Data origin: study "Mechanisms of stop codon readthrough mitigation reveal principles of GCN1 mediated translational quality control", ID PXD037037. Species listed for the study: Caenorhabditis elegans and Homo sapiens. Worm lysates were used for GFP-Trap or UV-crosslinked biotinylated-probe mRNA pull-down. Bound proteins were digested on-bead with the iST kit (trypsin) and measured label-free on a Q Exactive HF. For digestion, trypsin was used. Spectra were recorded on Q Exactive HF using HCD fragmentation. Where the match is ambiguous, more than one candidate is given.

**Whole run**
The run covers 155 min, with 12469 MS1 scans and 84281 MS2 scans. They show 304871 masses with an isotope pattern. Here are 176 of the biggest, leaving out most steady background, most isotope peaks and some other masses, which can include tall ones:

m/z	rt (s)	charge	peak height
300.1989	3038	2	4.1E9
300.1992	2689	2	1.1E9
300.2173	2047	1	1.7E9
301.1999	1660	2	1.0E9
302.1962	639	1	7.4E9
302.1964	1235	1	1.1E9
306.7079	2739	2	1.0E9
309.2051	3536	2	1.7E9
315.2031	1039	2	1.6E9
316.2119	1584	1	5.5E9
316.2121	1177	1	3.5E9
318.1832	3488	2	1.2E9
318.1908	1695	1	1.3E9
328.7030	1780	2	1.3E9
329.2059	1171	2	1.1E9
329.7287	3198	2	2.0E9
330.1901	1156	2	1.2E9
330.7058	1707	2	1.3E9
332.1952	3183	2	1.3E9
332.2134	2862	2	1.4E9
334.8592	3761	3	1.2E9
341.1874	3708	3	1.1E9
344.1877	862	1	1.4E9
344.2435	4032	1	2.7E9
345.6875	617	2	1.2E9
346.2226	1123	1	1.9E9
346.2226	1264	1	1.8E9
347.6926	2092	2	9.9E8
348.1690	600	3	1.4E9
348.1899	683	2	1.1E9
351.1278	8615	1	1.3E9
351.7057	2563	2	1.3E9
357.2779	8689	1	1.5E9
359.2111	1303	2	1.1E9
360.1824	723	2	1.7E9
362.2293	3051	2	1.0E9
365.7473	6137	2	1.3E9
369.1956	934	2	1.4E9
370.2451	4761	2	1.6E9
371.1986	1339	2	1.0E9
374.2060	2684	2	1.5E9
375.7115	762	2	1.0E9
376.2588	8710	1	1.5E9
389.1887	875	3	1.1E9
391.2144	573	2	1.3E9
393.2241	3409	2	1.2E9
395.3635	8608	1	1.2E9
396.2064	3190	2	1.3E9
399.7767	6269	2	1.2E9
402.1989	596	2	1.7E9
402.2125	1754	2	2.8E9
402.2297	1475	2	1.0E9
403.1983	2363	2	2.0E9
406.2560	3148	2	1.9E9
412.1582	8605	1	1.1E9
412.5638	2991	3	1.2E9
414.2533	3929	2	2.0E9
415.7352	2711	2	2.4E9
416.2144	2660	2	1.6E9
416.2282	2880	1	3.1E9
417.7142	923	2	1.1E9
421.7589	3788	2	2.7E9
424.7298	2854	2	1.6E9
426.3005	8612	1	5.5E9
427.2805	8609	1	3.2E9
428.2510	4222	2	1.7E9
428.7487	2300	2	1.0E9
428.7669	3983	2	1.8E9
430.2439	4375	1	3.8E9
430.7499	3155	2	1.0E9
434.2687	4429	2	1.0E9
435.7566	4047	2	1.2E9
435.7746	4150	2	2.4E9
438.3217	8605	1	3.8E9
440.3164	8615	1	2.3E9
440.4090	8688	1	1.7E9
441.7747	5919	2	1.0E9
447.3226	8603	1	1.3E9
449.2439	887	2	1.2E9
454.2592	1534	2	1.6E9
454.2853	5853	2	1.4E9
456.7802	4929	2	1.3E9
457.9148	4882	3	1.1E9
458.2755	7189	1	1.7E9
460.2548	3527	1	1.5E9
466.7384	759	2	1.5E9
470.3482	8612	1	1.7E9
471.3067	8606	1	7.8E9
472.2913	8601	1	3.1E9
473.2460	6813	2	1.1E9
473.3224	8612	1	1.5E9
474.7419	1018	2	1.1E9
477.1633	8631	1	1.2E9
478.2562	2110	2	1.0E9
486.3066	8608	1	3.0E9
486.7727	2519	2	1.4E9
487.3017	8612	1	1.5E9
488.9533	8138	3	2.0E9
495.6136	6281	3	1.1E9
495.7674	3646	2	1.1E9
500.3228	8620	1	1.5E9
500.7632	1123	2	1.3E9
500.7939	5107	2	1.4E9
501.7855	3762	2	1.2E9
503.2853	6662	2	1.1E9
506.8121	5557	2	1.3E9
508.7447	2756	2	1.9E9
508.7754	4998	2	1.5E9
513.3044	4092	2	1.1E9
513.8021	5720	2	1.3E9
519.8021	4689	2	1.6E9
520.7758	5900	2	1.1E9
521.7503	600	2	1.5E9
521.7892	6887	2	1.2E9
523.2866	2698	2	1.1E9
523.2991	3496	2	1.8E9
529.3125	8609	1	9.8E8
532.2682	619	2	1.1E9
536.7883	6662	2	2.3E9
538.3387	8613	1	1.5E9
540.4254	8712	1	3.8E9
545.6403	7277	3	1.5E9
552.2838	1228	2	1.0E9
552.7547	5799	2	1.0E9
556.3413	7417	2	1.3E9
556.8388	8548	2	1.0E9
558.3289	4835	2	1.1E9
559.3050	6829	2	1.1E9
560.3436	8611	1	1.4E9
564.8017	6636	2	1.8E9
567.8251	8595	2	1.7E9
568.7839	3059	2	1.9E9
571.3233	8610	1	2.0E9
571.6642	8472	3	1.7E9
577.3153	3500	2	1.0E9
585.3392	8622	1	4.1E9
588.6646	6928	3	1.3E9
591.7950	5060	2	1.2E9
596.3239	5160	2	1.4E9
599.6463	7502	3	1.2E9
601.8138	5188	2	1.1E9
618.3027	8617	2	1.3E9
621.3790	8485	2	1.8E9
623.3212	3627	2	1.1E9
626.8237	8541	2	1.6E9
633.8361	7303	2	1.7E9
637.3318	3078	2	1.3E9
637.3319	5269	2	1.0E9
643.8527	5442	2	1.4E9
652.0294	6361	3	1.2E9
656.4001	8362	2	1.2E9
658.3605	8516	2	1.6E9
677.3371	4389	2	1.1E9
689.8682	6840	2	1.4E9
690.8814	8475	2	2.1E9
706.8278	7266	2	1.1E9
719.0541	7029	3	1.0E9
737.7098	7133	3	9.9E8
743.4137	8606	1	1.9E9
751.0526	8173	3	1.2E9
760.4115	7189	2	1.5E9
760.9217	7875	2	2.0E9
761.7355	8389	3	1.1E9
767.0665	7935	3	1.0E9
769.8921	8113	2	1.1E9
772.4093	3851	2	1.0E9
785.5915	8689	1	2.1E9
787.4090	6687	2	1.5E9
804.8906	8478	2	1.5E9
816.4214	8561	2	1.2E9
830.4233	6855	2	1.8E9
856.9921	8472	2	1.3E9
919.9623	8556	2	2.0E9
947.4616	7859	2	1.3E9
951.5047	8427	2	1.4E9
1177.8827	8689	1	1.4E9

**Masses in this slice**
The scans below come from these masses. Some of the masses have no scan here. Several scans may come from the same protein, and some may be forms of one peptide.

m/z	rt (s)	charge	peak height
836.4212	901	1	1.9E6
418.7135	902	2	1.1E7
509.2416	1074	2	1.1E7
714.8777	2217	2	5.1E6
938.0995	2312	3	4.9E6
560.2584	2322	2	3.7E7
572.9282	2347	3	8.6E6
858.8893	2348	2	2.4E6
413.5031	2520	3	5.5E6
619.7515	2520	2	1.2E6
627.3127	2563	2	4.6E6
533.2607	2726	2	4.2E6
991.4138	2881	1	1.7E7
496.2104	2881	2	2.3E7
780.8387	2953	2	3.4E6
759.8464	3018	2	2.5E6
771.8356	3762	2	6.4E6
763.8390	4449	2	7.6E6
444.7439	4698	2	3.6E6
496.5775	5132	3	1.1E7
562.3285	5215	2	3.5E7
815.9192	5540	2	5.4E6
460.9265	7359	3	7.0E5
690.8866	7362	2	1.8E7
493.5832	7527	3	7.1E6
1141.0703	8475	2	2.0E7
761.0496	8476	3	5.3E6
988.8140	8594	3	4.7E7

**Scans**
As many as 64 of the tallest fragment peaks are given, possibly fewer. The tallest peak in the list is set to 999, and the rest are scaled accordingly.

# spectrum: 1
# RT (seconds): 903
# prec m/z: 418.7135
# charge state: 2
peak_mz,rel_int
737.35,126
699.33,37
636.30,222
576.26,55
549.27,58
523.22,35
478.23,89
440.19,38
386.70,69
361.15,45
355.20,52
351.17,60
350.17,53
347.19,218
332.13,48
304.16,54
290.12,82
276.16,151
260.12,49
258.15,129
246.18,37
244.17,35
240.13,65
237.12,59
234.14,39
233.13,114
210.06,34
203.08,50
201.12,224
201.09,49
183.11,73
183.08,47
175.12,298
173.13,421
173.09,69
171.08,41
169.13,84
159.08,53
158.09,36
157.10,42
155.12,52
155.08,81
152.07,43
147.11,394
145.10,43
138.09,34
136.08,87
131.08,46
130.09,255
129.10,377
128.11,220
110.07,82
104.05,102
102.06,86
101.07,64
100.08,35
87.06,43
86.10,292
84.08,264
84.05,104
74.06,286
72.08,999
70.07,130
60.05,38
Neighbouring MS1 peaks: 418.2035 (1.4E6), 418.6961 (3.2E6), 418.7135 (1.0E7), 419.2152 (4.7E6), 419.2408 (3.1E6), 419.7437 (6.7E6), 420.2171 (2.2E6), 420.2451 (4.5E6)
Matched peaks:
147.11  y1+
276.16  y2+
347.19  y3+
478.23  y4+
549.27  y5+
636.30  y6+
737.35  y7+
201.12  b2+
129.10  y1-H2O+
130.09  y1-NH3+
258.15  y2-H2O+
183.11  b2-H2O+
173.13  a2+
131.08  internal SA-CO
159.08  internal SA
173.09  internal AE-CO
183.08  internal AE-H2O
201.09  internal AE
203.08  internal AM
260.12  internal TSA
290.12  internal SAM
332.13  internal MAE
361.15  internal SAMA
60.05  immonium S
72.08  immonium V
74.06  immonium T
84.05  immonium E-H2O
84.08  immonium K-NH3
102.06  immonium E
104.05  immonium M
Matches:
- VTSAMAEK (99%)
Source protein: SURF6 homolog gldi-11 (gldi-11, Q23525)

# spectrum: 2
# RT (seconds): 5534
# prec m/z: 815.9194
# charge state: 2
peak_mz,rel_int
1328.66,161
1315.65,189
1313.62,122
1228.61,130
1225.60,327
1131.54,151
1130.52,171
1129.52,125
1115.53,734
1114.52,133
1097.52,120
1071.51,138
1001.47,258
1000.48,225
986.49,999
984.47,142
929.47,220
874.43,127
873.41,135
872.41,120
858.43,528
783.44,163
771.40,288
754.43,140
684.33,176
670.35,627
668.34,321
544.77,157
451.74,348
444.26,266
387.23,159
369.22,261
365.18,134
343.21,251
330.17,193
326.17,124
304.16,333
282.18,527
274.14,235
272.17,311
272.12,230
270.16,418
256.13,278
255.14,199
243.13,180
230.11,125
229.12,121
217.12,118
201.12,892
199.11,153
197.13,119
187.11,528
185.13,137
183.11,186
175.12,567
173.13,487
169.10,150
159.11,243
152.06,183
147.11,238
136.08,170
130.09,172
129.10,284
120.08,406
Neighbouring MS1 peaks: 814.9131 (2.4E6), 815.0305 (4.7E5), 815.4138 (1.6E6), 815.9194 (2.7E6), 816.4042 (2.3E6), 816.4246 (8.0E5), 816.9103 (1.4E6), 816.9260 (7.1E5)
Matched peaks: -
Matches: none found

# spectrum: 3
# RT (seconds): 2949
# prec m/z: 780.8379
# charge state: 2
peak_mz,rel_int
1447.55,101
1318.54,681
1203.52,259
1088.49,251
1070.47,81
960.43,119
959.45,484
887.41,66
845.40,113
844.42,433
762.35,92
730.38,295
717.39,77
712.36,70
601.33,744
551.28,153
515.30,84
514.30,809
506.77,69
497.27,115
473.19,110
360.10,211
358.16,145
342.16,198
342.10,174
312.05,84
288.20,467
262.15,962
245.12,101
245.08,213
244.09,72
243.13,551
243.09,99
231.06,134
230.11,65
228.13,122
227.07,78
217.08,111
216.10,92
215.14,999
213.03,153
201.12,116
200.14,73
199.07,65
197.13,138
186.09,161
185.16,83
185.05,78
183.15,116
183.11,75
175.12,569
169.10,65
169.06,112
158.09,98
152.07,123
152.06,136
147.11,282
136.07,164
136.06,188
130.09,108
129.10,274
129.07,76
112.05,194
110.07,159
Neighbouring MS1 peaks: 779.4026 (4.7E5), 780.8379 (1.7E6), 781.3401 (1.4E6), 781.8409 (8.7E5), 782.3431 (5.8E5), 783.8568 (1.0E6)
Matched peaks:
175.12  y1+
288.20  y2+
514.30  y4+
601.33  y5+
730.38  y6+
844.42  y7+
959.45  y8+
1088.49  y9+
1203.52  y10+
1318.54  y11+
243.13  b2+
358.16  b3+
473.19  b4+
158.09  y1-NH3+
497.27  y4-NH3+
712.36  y6-H2O+
1070.47  y9-H2O+
215.14  a2+
199.07  internal ES-H2O
216.10  internal NE-CO
217.08  internal ES
227.07  internal ED-H2O
231.06  internal DD
244.09  internal NE
245.08  internal ED
342.10  internal EDD-H2O
360.10  internal EDD
Matches:
- LEDDEDNESPEIR (99%)
Source protein: SURF6 homolog gldi-11 (gldi-11, Q23525)

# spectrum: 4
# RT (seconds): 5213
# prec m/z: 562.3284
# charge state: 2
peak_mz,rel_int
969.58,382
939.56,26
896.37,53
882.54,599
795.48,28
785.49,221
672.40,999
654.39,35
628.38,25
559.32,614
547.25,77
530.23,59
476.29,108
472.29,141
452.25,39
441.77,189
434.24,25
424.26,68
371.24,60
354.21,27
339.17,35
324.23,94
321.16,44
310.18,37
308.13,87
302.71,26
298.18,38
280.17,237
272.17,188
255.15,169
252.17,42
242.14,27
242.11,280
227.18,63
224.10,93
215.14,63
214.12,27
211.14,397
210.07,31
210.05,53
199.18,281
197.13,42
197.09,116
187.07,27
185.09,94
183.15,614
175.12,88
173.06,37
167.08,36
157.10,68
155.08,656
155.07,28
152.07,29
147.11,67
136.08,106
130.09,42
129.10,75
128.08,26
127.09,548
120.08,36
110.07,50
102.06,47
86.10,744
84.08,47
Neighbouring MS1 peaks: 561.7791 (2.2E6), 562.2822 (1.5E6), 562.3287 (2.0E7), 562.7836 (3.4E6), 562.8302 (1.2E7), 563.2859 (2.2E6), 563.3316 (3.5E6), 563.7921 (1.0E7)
Matched peaks:
175.12  y1+
272.17  y2+
371.24  y3+
472.29  y4+
559.32  y5+
280.17  y5++
672.40  y6+
785.49  y7+
882.54  y8+
441.77  y8++
969.58  y9+
155.08  b2+
242.11  b3+
339.17  b4+
452.25  b5+
255.15  y2-NH3+
354.21  y3-NH3+
654.39  y6-H2O+
476.29  y9-H2O++
224.10  b3-H2O+
321.16  b4-H2O+
434.24  b5-H2O+
127.09  a2+
214.12  a3+
424.26  a5+
157.10  internal PS-CO
167.08  internal PS-H2O
183.15  internal PI-CO
185.09  internal PS
197.13  internal VP
199.18  internal IL-CO
211.14  internal PI
227.18  internal IL
298.18  internal SPI
324.23  internal PIL
86.10  immonium L/I
Matches:
- GPSPILSTVPR (99%)
Source protein: Clathrin light chain (clic-1, P90961)

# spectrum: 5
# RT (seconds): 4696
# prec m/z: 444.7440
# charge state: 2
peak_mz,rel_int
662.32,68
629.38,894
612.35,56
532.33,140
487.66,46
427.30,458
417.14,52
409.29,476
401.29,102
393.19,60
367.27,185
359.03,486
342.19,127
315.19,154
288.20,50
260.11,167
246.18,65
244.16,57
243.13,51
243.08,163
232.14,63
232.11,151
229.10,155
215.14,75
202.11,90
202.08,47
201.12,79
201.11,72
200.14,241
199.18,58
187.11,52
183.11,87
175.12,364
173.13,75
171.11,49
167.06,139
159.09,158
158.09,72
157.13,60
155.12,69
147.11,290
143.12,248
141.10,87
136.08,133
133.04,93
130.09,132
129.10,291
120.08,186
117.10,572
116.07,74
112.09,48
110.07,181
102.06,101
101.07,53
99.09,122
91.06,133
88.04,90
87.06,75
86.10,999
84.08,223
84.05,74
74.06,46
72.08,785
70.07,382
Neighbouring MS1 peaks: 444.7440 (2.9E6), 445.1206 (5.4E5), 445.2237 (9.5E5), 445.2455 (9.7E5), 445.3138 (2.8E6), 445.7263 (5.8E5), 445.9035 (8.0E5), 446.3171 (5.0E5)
Matched peaks:
175.12  y1+
288.20  y2+
401.29  y3+
532.33  y4+
629.38  y5+
315.19  y5++
260.11  b2+
158.09  y1-NH3+
612.35  y5-NH3+
232.11  a2+
342.19  internal PML
70.07  immonium P
72.08  immonium V
86.10  immonium L/I
112.09  immonium R-NH3
133.04  immonium C(cam)
Matches:
- VC(+57.02)PMLLR (98%)
Source protein: Probable histone deacetylase complex subunit SAP18 (C16C10.4, Q09250)

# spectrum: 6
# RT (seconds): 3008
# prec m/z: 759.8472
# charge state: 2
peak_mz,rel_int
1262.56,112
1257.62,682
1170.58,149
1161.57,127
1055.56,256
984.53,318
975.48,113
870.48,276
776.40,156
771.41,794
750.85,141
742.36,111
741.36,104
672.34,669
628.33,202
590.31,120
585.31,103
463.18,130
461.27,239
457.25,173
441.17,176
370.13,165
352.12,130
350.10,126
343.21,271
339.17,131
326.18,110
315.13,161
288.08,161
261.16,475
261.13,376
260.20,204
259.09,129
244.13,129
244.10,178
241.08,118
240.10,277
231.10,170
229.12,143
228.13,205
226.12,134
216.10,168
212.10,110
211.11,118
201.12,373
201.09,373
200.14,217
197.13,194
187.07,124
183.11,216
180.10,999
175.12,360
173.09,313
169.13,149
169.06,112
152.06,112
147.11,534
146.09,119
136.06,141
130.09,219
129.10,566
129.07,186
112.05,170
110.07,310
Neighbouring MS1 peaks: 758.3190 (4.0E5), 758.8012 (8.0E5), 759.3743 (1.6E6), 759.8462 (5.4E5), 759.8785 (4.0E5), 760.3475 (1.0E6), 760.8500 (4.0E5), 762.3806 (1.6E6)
Matched peaks:
147.11  y1+
261.16  y2+
461.27  y4+
590.31  y5+
776.40  y6+
975.48  y8+
1262.56  y11+
129.10  y1-H2O+
130.09  y1-NH3+
244.13  y2-NH3+
240.10  b2-NH3+
750.85  p-H2O++
Matches:
- QQDGDAQWETVNK (99%)
Source protein: Clathrin light chain (clic-1, P90961)

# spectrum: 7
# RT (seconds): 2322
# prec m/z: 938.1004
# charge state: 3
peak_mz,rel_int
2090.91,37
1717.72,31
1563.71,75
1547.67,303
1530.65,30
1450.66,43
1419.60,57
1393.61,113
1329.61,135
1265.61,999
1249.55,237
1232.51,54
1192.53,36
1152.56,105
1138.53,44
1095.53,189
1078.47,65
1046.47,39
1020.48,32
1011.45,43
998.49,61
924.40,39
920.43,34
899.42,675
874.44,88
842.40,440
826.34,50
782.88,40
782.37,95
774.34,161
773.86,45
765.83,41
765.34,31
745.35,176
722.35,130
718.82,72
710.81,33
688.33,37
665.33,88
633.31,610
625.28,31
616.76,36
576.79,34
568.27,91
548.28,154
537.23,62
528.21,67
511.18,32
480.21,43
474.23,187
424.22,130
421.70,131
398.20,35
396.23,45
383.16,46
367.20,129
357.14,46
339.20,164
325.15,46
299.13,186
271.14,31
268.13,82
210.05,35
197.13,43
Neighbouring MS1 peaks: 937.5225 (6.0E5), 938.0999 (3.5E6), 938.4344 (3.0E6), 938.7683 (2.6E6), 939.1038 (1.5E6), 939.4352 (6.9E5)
Matched peaks:
474.23  y4+
745.35  y7+
842.40  y8+
421.70  y8++
899.42  y9+
998.49  y10+
1095.53  y11+
548.28  y11++
1152.56  y12+
576.79  y12++
1265.61  y13+
633.31  y13++
782.37  y16++
2090.91  y22+
1138.53  y24++
1329.61  y28++
268.13  b3+
325.15  b4+
537.23  b6+
722.35  b8+
1078.47  b12+
1249.55  b14+
625.28  b14++
1419.60  b16+
1547.67  b17+
774.34  b17++
1717.72  b19+
568.27  y12-NH3++
688.33  y14-H2O++
773.86  y16-NH3++
1232.51  b14-NH3+
616.76  b14-NH3++
1530.65  b17-NH3+
765.34  b17-H2O++
765.83  b17-NH3++
197.13  internal PV
299.13  internal P(+15.99)GQ
357.14  internal P(+15.99)GAD
367.20  internal P(+15.99)GPV
383.16  internal P(+15.99)GPD
398.20  internal PDGK
424.22  internal P(+15.99)GPVG
480.21  internal PP(+15.99)GPD
528.21  internal P(+15.99)GADGN
Matches:
- GPP(+15.99)GPDGKP(+15.99)GADGNP(+15.99)GQP(+15.99)GPVGPP(+15.99)GTP(+15.99)GER (75%)
Source protein: Cuticle collagen dpy-13 (dpy-13, P17657), if the peptide is right

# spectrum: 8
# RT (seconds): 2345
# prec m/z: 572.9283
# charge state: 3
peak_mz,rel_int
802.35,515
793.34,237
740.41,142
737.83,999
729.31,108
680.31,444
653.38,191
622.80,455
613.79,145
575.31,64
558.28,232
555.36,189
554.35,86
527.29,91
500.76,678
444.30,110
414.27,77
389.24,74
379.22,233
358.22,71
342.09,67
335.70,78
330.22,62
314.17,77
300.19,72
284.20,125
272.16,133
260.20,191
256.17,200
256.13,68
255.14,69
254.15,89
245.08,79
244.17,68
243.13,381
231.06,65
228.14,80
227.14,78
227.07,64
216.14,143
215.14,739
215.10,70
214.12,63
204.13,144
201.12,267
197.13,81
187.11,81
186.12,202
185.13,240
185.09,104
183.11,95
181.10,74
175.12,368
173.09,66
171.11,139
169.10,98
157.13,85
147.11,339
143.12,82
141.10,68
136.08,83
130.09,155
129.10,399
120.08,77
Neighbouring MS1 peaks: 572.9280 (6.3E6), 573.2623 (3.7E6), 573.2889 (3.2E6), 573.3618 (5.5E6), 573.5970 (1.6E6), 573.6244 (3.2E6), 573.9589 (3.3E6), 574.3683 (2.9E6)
Compared with scan 3, the neutral mass is about 156.10 Da heavier. The peaks in common include that scan's b2+ and y1+. Shifted by that mass: that scan's y2+ to 444.30 (y3+ here).
Matched peaks:
175.12  y1+
444.30  y3+
335.70  y5++
379.22  y6++
500.76  y8++
558.28  y9++
622.80  y10++
680.31  y11++
737.83  y12++
802.35  y13++
243.13  b2+
653.38  y5-NH3+
740.41  y6-NH3+
613.79  y10-H2O++
729.31  y12-NH3++
793.34  y13-H2O++
215.14  a2+
185.09  internal SP
227.07  internal ED-H2O
231.06  internal DD
245.08  internal ED
Matches:
- LEDDEDNESPEIRR (99%)
Source protein: SURF6 homolog gldi-11 (gldi-11, Q23525)

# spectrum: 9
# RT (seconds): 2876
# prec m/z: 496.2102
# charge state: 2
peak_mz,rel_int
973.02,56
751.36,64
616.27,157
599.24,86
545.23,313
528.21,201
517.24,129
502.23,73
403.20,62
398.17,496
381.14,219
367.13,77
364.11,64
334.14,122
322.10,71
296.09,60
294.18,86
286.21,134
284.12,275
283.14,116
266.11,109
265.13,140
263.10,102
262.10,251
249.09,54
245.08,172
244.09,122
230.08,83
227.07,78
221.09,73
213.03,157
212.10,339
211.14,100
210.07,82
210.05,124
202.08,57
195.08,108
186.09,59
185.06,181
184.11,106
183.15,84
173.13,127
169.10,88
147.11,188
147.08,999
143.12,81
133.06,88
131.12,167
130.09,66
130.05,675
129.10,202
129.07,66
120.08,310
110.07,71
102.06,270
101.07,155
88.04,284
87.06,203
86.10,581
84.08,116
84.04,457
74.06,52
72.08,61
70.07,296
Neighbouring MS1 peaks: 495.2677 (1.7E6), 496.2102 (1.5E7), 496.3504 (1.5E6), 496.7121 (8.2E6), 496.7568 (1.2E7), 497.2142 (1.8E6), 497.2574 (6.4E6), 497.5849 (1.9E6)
Matched peaks:
147.08  y1+
262.10  y2+
212.10  b2+
283.14  b3+
398.17  b4+
545.23  b5+
616.27  b6+
129.07  y1-H2O+
130.05  y1-NH3+
244.09  y2-H2O+
245.08  y2-NH3+
195.08  b2-NH3+
265.13  b3-H2O+
266.11  b3-NH3+
381.14  b4-NH3+
528.21  b5-NH3+
599.24  b6-NH3+
87.06  a1+
184.11  a2+
517.24  a5+
169.10  internal PA
186.09  internal AN
202.08  internal ND-CO
230.08  internal ND
263.10  internal DF
284.12  internal PAD
334.14  internal ADF
70.07  immonium P
84.04  immonium Q-NH3
88.04  immonium D
101.07  immonium Q
120.08  immonium F
Matches:
- NPADFANDQ (99%)
Source protein: Cytochrome b-c1 complex subunit 8 (CELE_F45H10.2, O45525)

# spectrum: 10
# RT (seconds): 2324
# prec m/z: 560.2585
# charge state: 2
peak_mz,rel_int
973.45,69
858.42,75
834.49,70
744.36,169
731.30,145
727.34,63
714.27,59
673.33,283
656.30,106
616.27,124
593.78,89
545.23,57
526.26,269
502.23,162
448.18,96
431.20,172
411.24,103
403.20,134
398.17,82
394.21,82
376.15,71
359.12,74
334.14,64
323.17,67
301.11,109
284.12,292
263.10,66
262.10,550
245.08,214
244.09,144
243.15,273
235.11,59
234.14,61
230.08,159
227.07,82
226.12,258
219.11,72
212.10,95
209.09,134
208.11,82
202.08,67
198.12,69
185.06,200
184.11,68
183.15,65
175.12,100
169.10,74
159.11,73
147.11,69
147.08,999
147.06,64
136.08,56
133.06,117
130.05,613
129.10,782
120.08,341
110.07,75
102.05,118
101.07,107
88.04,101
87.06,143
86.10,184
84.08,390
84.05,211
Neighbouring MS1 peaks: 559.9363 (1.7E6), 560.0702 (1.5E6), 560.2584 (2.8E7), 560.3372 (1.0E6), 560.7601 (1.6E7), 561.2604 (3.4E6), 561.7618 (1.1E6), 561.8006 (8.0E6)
Compared with scan 9, the neutral mass is about 128.10 Da heavier. The peaks in common include scan 9's y1+ and y2+. Moved by the same mass: that scan's b3+ to 411.24 (b4+ here), b4+ to 526.26 (b5+ here), b5+ to 673.33 (b6+ here), b6+ to 744.36 (b7+ here).
Matched peaks:
147.08  y1+
262.10  y2+
376.15  y3+
243.15  b2+
411.24  b4+
526.26  b5+
673.33  b6+
744.36  b7+
973.45  b9+
130.05  y1-NH3+
244.09  y2-H2O+
245.08  y2-NH3+
359.12  y3-NH3+
226.12  b2-NH3+
323.17  b3-NH3+
394.21  b4-NH3+
656.30  b6-NH3+
727.34  b7-NH3+
169.10  internal PA
184.11  internal NP-CO
202.08  internal ND-CO
212.10  internal NP
219.11  internal FA
230.08  internal ND
235.11  internal DF-CO
263.10  internal DF
284.12  internal PAD
301.11  internal AND
334.14  internal ADF
398.17  internal NPAD
431.20  internal PADF
448.18  internal DFAN
502.23  internal PADFA
616.27  internal PADFAN
84.05  immonium Q-NH3
84.08  immonium K-NH3
87.06  immonium N
88.04  immonium D
101.07  immonium Q
120.08  immonium F
Matches:
- KNPADFANDQ (99%)
Source protein: Cytochrome b-c1 complex subunit 8 (CELE_F45H10.2, O45525)

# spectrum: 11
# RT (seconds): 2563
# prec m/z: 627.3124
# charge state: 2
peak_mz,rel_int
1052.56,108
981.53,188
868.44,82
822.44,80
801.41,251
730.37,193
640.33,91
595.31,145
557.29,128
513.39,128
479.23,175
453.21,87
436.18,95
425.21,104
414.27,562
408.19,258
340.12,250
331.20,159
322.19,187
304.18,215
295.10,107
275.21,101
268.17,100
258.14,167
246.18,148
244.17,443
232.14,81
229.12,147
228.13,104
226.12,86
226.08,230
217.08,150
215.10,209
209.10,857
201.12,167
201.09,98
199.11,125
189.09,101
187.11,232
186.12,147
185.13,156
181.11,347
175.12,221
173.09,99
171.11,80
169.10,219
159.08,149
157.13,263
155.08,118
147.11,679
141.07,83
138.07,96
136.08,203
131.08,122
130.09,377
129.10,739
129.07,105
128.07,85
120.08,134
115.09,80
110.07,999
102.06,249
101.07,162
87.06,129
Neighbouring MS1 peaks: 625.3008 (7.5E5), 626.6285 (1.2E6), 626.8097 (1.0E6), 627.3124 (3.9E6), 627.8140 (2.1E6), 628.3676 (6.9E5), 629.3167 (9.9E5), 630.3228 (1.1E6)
Matched peaks:
147.11  y1+
244.17  y2+
331.20  y3+
557.29  y5+
209.10  b2+
322.19  b3+
129.10  y1-H2O+
130.09  y1-NH3+
640.33  y6-CH4SO+
868.44  y8-CH4SO+
981.53  y9-CH4SO+
1052.56  y10-CH4SO+
304.18  b3-H2O+
453.21  b8-H2O++
181.11  a2+
595.31  p-CH4SO++
102.06  immonium E
110.07  immonium H
Matches:
- HAILDM(+15.99)PESPK (99%)
Source protein: CDK5RAP3 protein homolog (cdkr-3, Q9U2Y2)

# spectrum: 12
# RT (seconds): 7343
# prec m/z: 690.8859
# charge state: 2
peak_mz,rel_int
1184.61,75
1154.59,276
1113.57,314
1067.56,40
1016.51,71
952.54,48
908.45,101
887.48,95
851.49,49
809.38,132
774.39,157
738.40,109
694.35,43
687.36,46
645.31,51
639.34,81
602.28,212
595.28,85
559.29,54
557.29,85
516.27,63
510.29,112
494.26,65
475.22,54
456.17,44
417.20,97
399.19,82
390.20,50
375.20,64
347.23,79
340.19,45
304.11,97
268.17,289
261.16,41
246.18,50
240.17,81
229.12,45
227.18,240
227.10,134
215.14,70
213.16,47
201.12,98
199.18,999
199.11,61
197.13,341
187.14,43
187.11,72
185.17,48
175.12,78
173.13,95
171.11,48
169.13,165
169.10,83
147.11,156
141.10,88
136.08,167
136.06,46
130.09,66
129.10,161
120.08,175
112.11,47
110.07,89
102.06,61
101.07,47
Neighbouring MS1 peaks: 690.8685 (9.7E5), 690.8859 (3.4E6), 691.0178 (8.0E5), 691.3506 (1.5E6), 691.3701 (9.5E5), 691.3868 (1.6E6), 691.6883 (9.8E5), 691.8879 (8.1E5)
Matched peaks:
147.11  y1+
246.18  y2+
347.23  y3+
510.29  y4+
639.34  y5+
738.40  y6+
851.49  y7+
952.54  y8+
1067.56  y9+
1154.59  y10+
227.18  b2+
129.10  y1-H2O+
130.09  y1-NH3+
199.18  a2+
304.11  internal SDT
417.20  internal ISDT
102.06  immonium E
136.08  immonium Y
Matches:
- LISDTLVEYTVK (99%)
Source protein: Prefoldin subunit 2 (pfd-2, Q9N5M2)
Probable co-eluting peptide: THAEGVVDVIVYSVPDNEK/3 at m/z 691.02, with y3+ 390.20, b6+ 595.28, y5+ 602.28, b7+ 694.35, b8+ 809.38, b9+ 908.45

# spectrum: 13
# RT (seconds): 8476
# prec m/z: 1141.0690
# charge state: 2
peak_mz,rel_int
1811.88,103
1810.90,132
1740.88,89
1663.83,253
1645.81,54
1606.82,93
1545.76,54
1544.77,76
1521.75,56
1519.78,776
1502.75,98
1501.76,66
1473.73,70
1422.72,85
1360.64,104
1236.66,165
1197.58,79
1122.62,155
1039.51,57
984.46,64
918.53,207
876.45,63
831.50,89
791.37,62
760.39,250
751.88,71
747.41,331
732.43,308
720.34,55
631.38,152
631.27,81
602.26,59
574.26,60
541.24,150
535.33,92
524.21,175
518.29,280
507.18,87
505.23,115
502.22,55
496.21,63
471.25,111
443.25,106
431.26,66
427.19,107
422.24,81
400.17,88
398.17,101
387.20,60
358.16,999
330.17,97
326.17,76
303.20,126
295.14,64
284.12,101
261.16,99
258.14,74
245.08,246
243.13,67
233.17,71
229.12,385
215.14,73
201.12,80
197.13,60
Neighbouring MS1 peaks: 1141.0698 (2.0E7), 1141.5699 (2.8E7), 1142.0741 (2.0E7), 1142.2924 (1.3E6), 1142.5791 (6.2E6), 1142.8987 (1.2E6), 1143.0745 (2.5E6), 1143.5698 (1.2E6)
Matched peaks:
303.20  y3+
431.26  y4+
518.29  y5+
631.38  y6+
732.43  y7+
831.50  y8+
918.53  y9+
1122.62  y11+
1236.66  y12+
1422.72  y14+
1519.78  y15+
760.39  y15++
1606.82  y16+
1663.83  y17+
1810.90  y18+
229.12  b2+
358.16  b3+
471.25  b4+
1501.76  y15-H2O+
1502.75  y15-NH3+
751.88  y15-NH3++
1645.81  y17-H2O+
201.12  a2+
330.17  a3+
443.25  a4+
197.13  internal TL-H2O
215.14  internal TL
233.17  internal IF-CO
243.13  internal EI
245.08  internal DE
261.16  internal IF
284.12  internal PGE
398.17  internal PGEN
505.23  internal DEIF
602.26  internal PGENGF
Matches:
- IDEIFGSPGENGFSVTLSQGVK (99%)
Source protein: Probable H/ACA ribonucleoprotein complex subunit 1-like protein (garr-1, Q9TYK1)

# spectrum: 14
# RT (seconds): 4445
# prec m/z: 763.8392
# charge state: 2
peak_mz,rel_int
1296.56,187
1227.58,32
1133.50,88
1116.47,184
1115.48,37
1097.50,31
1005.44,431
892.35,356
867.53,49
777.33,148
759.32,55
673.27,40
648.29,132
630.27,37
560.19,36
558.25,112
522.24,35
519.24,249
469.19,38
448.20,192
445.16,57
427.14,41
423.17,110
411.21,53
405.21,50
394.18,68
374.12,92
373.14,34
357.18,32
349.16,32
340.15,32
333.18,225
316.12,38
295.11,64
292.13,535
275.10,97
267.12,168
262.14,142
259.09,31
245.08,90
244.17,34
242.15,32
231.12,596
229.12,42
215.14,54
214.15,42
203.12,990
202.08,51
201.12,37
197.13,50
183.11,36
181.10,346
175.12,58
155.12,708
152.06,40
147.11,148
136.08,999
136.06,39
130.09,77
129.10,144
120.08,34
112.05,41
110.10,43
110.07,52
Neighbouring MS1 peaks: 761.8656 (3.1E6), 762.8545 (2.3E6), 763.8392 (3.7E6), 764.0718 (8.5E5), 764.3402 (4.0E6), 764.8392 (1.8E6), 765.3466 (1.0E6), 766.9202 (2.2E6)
Matched peaks:
147.11  y1+
262.14  y2+
333.18  y3+
448.20  y4+
519.24  y5+
648.29  y6+
777.33  y7+
892.35  y8+
1005.44  y9+
1133.50  y10+
1296.56  y11+
231.12  b2+
394.18  b3+
522.24  b4+
129.10  y1-H2O+
130.09  y1-NH3+
630.27  y6-H2O+
759.32  y7-H2O+
1115.48  y10-H2O+
1116.47  y10-NH3+
558.25  y10-H2O++
203.12  a2+
201.12  internal LD-CO
214.15  internal QL-CO
229.12  internal LD
242.15  internal QL
245.08  internal DE
259.09  internal EE
267.12  internal MY-CO
292.13  internal YQ
295.11  internal MY
357.18  internal QLD
373.14  internal ADAD
374.12  internal DEE
405.21  internal YQL
423.17  internal MYQ
445.16  internal DEEA
136.08  immonium Y
Matches:
- VMYQLDEEADADK (99%)
Source protein: Eukaryotic translation initiation factor 3 subunit G (eif-3.G, Q19706)

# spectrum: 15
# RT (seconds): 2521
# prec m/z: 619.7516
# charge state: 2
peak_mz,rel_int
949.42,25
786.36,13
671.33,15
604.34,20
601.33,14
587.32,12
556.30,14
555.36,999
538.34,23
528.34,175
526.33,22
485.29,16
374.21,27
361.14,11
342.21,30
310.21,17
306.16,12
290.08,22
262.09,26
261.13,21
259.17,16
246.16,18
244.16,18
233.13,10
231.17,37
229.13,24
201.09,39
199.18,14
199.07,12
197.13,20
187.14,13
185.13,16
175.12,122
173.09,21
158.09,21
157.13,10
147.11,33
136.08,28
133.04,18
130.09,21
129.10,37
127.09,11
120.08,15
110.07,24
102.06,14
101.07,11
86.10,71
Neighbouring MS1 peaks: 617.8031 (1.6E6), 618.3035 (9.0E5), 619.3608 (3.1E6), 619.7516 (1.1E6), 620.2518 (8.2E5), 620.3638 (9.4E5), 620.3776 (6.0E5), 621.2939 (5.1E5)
Matched peaks:
175.12  y1+
306.16  y2+
556.30  y4+
671.33  y5+
786.36  y6+
949.42  y7+
290.08  b2+
158.09  y1-NH3+
133.04  a1+
262.09  a2+
86.10  immonium L/I
102.06  immonium E
110.07  immonium H
136.08  immonium Y
Matches:
- C(+57.02)EYDDHIMR (99%)
Source protein: NADH dehydrogenase [ubiquinone] 1 beta subcomplex subunit 7 (ndub-7, P90789)

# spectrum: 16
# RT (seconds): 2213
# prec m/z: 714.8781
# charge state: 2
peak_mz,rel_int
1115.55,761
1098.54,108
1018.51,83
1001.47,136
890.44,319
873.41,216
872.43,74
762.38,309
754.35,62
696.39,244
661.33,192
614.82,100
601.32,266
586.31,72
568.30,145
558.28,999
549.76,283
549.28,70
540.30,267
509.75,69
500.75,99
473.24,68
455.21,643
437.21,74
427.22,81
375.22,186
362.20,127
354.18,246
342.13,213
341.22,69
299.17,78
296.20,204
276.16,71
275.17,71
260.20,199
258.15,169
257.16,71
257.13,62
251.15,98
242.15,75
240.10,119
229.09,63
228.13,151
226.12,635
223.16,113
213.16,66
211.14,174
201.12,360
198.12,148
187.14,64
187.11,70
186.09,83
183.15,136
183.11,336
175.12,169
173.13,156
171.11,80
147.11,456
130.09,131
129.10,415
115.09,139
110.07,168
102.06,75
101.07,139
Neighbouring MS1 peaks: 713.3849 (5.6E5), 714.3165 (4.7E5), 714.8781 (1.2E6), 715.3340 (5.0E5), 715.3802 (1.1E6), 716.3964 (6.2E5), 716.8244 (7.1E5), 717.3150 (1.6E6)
Matched peaks:
147.11  y1+
275.17  y2+
362.20  y3+
661.33  y6+
762.38  y7+
890.44  y8+
509.75  y9++
1115.55  y10+
558.28  y10++
614.82  y11++
201.12  b2+
129.10  y1-H2O+
130.09  y1-NH3+
257.16  y2-H2O+
258.15  y2-NH3+
473.24  y4-NH3+
872.43  y8-H2O+
873.41  y8-NH3+
437.21  y8-NH3++
1001.47  y9-NH3+
500.75  y9-H2O++
549.28  y10-H2O++
549.76  y10-NH3++
183.11  b2-H2O+
296.20  b3-H2O+
173.13  a2+
183.15  internal IP-CO
198.12  internal PQ-CO
211.14  internal IP
226.12  internal PQ
257.13  internal QQ
354.18  internal PQQ
101.07  immonium Q
Matches:
- VTIPQQTGNQSQK (99%)
Source protein: Argonaute protein wago-1 (wago-1, Q21770)

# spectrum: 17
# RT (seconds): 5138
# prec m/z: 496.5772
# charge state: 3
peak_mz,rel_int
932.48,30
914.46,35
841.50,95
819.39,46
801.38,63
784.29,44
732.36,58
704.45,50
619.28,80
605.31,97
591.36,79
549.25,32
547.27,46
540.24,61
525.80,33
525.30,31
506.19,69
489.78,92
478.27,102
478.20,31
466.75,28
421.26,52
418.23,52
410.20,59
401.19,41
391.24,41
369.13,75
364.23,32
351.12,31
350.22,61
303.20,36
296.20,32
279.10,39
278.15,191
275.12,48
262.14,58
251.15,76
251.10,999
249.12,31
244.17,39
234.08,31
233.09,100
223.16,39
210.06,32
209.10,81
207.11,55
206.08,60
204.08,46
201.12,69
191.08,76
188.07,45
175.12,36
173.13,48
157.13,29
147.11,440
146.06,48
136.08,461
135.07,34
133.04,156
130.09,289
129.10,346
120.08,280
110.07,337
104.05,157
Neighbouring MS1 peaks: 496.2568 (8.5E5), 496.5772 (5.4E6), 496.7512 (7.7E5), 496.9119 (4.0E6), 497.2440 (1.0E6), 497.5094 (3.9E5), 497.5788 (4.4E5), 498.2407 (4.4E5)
Matched peaks:
147.11  y1+
278.15  y2+
391.24  y3+
478.27  y4+
841.50  y7+
421.26  y7++
489.78  y8++
525.30  y9++
605.31  y10++
279.10  b2+
784.29  b6+
549.25  b9++
129.10  y1-H2O+
130.09  y1-NH3+
540.24  b9-H2O++
251.10  a2+
173.13  internal IS-CO
201.12  internal IS
209.10  internal AH
275.12  internal HH
364.23  internal HLI
369.13  internal C(+57.02)AH
506.19  internal C(+57.02)AHH
104.05  immonium M
110.07  immonium H
133.04  immonium C(cam)
136.08  immonium Y
525.80  y9++ isotope
Matches:
- DYC(+57.02)AHHLISLMK (99%)
Source protein: NADH dehydrogenase [ubiquinone] 1 beta subcomplex subunit 7 (ndub-7, P90789)

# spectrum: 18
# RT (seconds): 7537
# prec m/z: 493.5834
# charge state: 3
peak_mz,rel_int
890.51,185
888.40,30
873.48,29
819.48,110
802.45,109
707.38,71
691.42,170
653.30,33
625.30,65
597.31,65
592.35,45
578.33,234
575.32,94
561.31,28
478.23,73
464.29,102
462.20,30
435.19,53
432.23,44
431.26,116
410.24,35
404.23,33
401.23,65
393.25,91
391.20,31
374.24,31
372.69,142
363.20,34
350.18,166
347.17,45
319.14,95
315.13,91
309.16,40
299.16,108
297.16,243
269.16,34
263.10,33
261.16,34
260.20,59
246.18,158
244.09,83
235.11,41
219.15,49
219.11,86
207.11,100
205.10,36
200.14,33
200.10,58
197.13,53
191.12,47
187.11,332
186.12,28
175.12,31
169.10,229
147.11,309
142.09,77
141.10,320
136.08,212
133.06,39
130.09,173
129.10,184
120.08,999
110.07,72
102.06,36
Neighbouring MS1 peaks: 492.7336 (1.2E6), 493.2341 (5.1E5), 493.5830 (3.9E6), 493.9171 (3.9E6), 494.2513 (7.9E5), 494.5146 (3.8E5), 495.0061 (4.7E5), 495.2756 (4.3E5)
Matched peaks:
147.11  y1+
246.18  y2+
393.25  y3+
197.13  y3++
464.29  y4+
592.35  y5+
707.38  y6+
235.11  b2+
478.23  b4+
625.30  b5+
129.10  y1-H2O+
130.09  y1-NH3+
575.32  y5-NH3+
207.11  a2+
597.31  a5+
315.13  internal DQA
347.17  internal QAF
391.20  internal K(+58.01)GF
462.20  internal FDQA
120.08  immonium F
136.08  immonium Y
Matches:
- AYK(+58.01)GFFDQAFVK (65%)
Source protein: Cytochrome b-c1 complex subunit 8 (CELE_F45H10.2, O45525), if the peptide is right

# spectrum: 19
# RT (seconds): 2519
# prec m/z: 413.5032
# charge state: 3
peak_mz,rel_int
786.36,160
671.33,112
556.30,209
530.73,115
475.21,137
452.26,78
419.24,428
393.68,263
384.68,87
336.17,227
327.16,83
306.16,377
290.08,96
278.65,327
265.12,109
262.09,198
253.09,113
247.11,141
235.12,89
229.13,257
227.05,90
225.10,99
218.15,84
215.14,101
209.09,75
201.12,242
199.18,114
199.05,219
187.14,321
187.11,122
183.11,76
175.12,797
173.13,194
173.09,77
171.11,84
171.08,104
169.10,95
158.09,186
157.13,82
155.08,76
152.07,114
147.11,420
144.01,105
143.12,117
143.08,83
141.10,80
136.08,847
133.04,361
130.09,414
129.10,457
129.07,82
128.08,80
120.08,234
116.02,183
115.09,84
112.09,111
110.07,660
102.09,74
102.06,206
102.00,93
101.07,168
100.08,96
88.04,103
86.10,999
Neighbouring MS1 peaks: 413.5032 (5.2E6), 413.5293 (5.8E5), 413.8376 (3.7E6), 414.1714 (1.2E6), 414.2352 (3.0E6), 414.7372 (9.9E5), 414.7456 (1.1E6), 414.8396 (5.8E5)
Same neutral mass as scan 15, in a different charge state and at about the same time. Recurring here: that scan's b2+, y1+, y2+, y4+, y5+ and y6+.
Matched peaks:
175.12  y1+
306.16  y2+
419.24  y3+
556.30  y4+
278.65  y4++
671.33  y5+
336.17  y5++
786.36  y6+
393.68  y6++
475.21  y7++
290.08  b2+
158.09  y1-NH3+
327.16  y5-H2O++
384.68  y6-H2O++
530.73  y8-H2O++
133.04  a1+
262.09  a2+
225.10  internal DH-CO
253.09  internal DH
86.10  immonium L/I
88.04  immonium D
102.06  immonium E
110.07  immonium H
112.09  immonium R-NH3
136.08  immonium Y
Matches:
- C(+57.02)EYDDHIMR (99%)
Source protein: NADH dehydrogenase [ubiquinone] 1 beta subcomplex subunit 7 (ndub-7, P90789)

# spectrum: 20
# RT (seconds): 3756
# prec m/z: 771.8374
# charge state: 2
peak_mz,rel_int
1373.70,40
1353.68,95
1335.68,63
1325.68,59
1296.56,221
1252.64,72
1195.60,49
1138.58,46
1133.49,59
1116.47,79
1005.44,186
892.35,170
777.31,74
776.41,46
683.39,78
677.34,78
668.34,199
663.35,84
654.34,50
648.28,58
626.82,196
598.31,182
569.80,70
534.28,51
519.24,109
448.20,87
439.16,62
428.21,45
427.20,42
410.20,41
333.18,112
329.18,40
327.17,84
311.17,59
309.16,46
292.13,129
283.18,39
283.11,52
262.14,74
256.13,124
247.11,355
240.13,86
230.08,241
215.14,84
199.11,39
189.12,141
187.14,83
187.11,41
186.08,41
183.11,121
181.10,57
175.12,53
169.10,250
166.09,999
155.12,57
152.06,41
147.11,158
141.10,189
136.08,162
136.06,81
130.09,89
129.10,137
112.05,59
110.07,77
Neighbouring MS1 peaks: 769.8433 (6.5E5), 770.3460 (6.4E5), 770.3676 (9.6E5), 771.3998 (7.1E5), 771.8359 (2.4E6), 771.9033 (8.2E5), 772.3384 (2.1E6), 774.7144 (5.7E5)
Compared with scan 14, the neutral mass is about 16.00 Da heavier. Recurring here: scan 14's y3+, y4+, y5+, y6+, y8+, y9+, y10+ and y11+. Moved by the same mass: scan 14's b2+ to 247.11.
Matched peaks:
147.11  y1+
262.14  y2+
333.18  y3+
448.20  y4+
519.24  y5+
648.28  y6+
892.35  y8+
1005.44  y9+
1133.49  y10+
1296.56  y11+
247.11  b2+
129.10  y1-H2O+
130.09  y1-NH3+
1116.47  y10-NH3+
183.11  b2-CH4SO+
439.16  internal M(+15.99)YQ
136.08  immonium Y
Matches:
- VM(+15.99)YQLDEEADADK (99%)
Source protein: Eukaryotic translation initiation factor 3 subunit G (eif-3.G, Q19706)

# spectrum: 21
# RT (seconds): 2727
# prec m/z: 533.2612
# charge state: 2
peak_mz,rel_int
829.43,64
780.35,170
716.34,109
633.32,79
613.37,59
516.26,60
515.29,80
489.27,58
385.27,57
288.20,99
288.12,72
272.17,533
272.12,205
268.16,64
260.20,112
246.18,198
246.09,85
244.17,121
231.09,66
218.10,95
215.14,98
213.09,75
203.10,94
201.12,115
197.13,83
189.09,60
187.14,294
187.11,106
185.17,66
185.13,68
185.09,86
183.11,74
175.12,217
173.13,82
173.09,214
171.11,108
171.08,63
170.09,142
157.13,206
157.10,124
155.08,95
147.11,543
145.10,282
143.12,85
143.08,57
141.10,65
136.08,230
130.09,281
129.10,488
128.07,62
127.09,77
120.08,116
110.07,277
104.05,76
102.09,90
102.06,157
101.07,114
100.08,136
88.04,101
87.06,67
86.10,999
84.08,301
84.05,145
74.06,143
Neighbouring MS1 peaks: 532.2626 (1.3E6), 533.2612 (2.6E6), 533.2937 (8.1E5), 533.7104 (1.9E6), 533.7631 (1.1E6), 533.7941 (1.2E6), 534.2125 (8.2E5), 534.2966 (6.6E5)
Matched peaks:
147.11  y1+
260.20  y2+
633.32  y5+
780.35  y6+
173.09  b2+
129.10  y1-H2O+
130.09  y1-NH3+
716.34  y6-CH4SO+
829.43  y7-CH4SO+
155.08  b2-H2O+
268.16  b3-H2O+
145.10  a2+
74.06  immonium T
84.05  immonium E-H2O
84.08  immonium K-NH3
86.10  immonium L/I
88.04  immonium D
102.06  immonium E
104.05  immonium M
Matches:
- ATIM(+15.99)EDELK (99%)
Source protein: SURF6 homolog gldi-11 (gldi-11, Q23525)

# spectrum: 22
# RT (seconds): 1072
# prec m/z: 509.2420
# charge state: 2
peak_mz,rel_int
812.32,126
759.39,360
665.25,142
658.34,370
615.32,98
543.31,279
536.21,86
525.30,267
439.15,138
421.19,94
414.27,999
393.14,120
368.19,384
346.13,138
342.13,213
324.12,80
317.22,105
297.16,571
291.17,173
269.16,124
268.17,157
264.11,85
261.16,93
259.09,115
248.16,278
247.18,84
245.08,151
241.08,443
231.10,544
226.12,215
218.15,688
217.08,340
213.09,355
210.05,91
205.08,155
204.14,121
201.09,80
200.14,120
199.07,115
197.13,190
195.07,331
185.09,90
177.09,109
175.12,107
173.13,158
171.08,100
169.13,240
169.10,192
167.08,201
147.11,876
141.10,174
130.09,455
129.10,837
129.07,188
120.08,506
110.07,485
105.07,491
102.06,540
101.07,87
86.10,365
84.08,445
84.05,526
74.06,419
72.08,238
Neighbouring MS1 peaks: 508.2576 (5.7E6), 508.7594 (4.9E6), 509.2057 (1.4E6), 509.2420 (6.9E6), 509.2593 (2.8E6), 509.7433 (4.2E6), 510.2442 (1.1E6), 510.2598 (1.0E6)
Matched peaks:
147.11  y1+
218.15  y2+
317.22  y3+
414.27  y4+
543.31  y5+
658.34  y6+
759.39  y7+
259.09  b2+
129.10  y1-H2O+
130.09  y1-NH3+
200.14  y2-H2O+
525.30  y5-H2O+
241.08  b2-H2O+
342.13  b3-H2O+
102.06  a1+
231.10  a2+
268.17  internal PVA
346.13  internal ETD
72.08  immonium V
74.06  immonium T
84.05  immonium E-H2O
84.08  immonium K-NH3
Matches:
- EETDEPVAK (99%)
Source protein: SURF6 homolog gldi-11 (gldi-11, Q23525)

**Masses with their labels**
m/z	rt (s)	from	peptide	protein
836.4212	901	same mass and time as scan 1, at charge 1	VTSAMAEK	gldi-11
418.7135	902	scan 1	VTSAMAEK	gldi-11
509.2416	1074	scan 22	EETDEPVAK	gldi-11
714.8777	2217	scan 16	VTIPQQTGNQSQK	wago-1
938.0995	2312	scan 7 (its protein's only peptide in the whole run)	GPP(+15.99)GPDGKP(+15.99)GADGNP(+15.99)GQP(+15.99)GPVGPP(+15.99)GTP(+15.99)GER (uncertain)	dpy-13, if the peptide is right (rests on one peptide)
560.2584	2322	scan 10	KNPADFANDQ	Cytochrome b-c1 complex subunit 8 (O45525)
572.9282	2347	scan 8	LEDDEDNESPEIRR	gldi-11
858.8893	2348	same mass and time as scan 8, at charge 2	LEDDEDNESPEIRR	gldi-11
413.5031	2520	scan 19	C(+57.02)EYDDHIMR	ndub-7
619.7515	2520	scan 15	C(+57.02)EYDDHIMR	ndub-7
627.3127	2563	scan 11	HAILDM(+15.99)PESPK	cdkr-3
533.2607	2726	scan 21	ATIM(+15.99)EDELK	gldi-11
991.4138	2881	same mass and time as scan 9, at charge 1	NPADFANDQ	Cytochrome b-c1 complex subunit 8 (O45525)
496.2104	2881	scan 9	NPADFANDQ	Cytochrome b-c1 complex subunit 8 (O45525)
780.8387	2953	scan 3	LEDDEDNESPEIR	gldi-11
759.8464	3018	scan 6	QQDGDAQWETVNK	clic-1
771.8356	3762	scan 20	VM(+15.99)YQLDEEADADK	eif-3.G
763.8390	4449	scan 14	VMYQLDEEADADK	eif-3.G
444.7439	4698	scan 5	VC(+57.02)PMLLR	C16C10.4
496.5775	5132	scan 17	DYC(+57.02)AHHLISLMK	ndub-7
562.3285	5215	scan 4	GPSPILSTVPR	clic-1
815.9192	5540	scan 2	not assigned	-
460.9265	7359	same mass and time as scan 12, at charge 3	LISDTLVEYTVK	pfd-2
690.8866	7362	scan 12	LISDTLVEYTVK	pfd-2
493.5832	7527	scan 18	AYK(+58.01)GFFDQAFVK (uncertain)	Cytochrome b-c1 complex subunit 8 (O45525), if the peptide is right
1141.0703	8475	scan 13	IDEIFGSPGENGFSVTLSQGVK	garr-1
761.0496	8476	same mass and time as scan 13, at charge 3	IDEIFGSPGENGFSVTLSQGVK	garr-1
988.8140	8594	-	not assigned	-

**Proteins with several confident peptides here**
- Scans 1, 3, 8, 21 and 22: 5 peptides of SURF6 homolog gldi-11 (gldi-11, Q23525). These scans cover residues 146-154, 221-234, 260-267 and 382-390 of its 472 residues.
- Scans 4 and 6: 2 peptides of Clathrin light chain (clic-1, P90961). These scans cover residues 105-115 and 186-198 of its 226 residues.
- Scans 9 and 10: 2 peptides of Cytochrome b-c1 complex subunit 8 (CELE_F45H10.2, O45525). These scans cover residues 81-90 of its 90 residues. Scan 18 may belong here too.
- Scans 15, 17 and 19: 2 peptides of NADH dehydrogenase [ubiquinone] 1 beta subcomplex subunit 7 (ndub-7, P90789). These scans cover residues 60-71 and 94-102 of its 123 residues.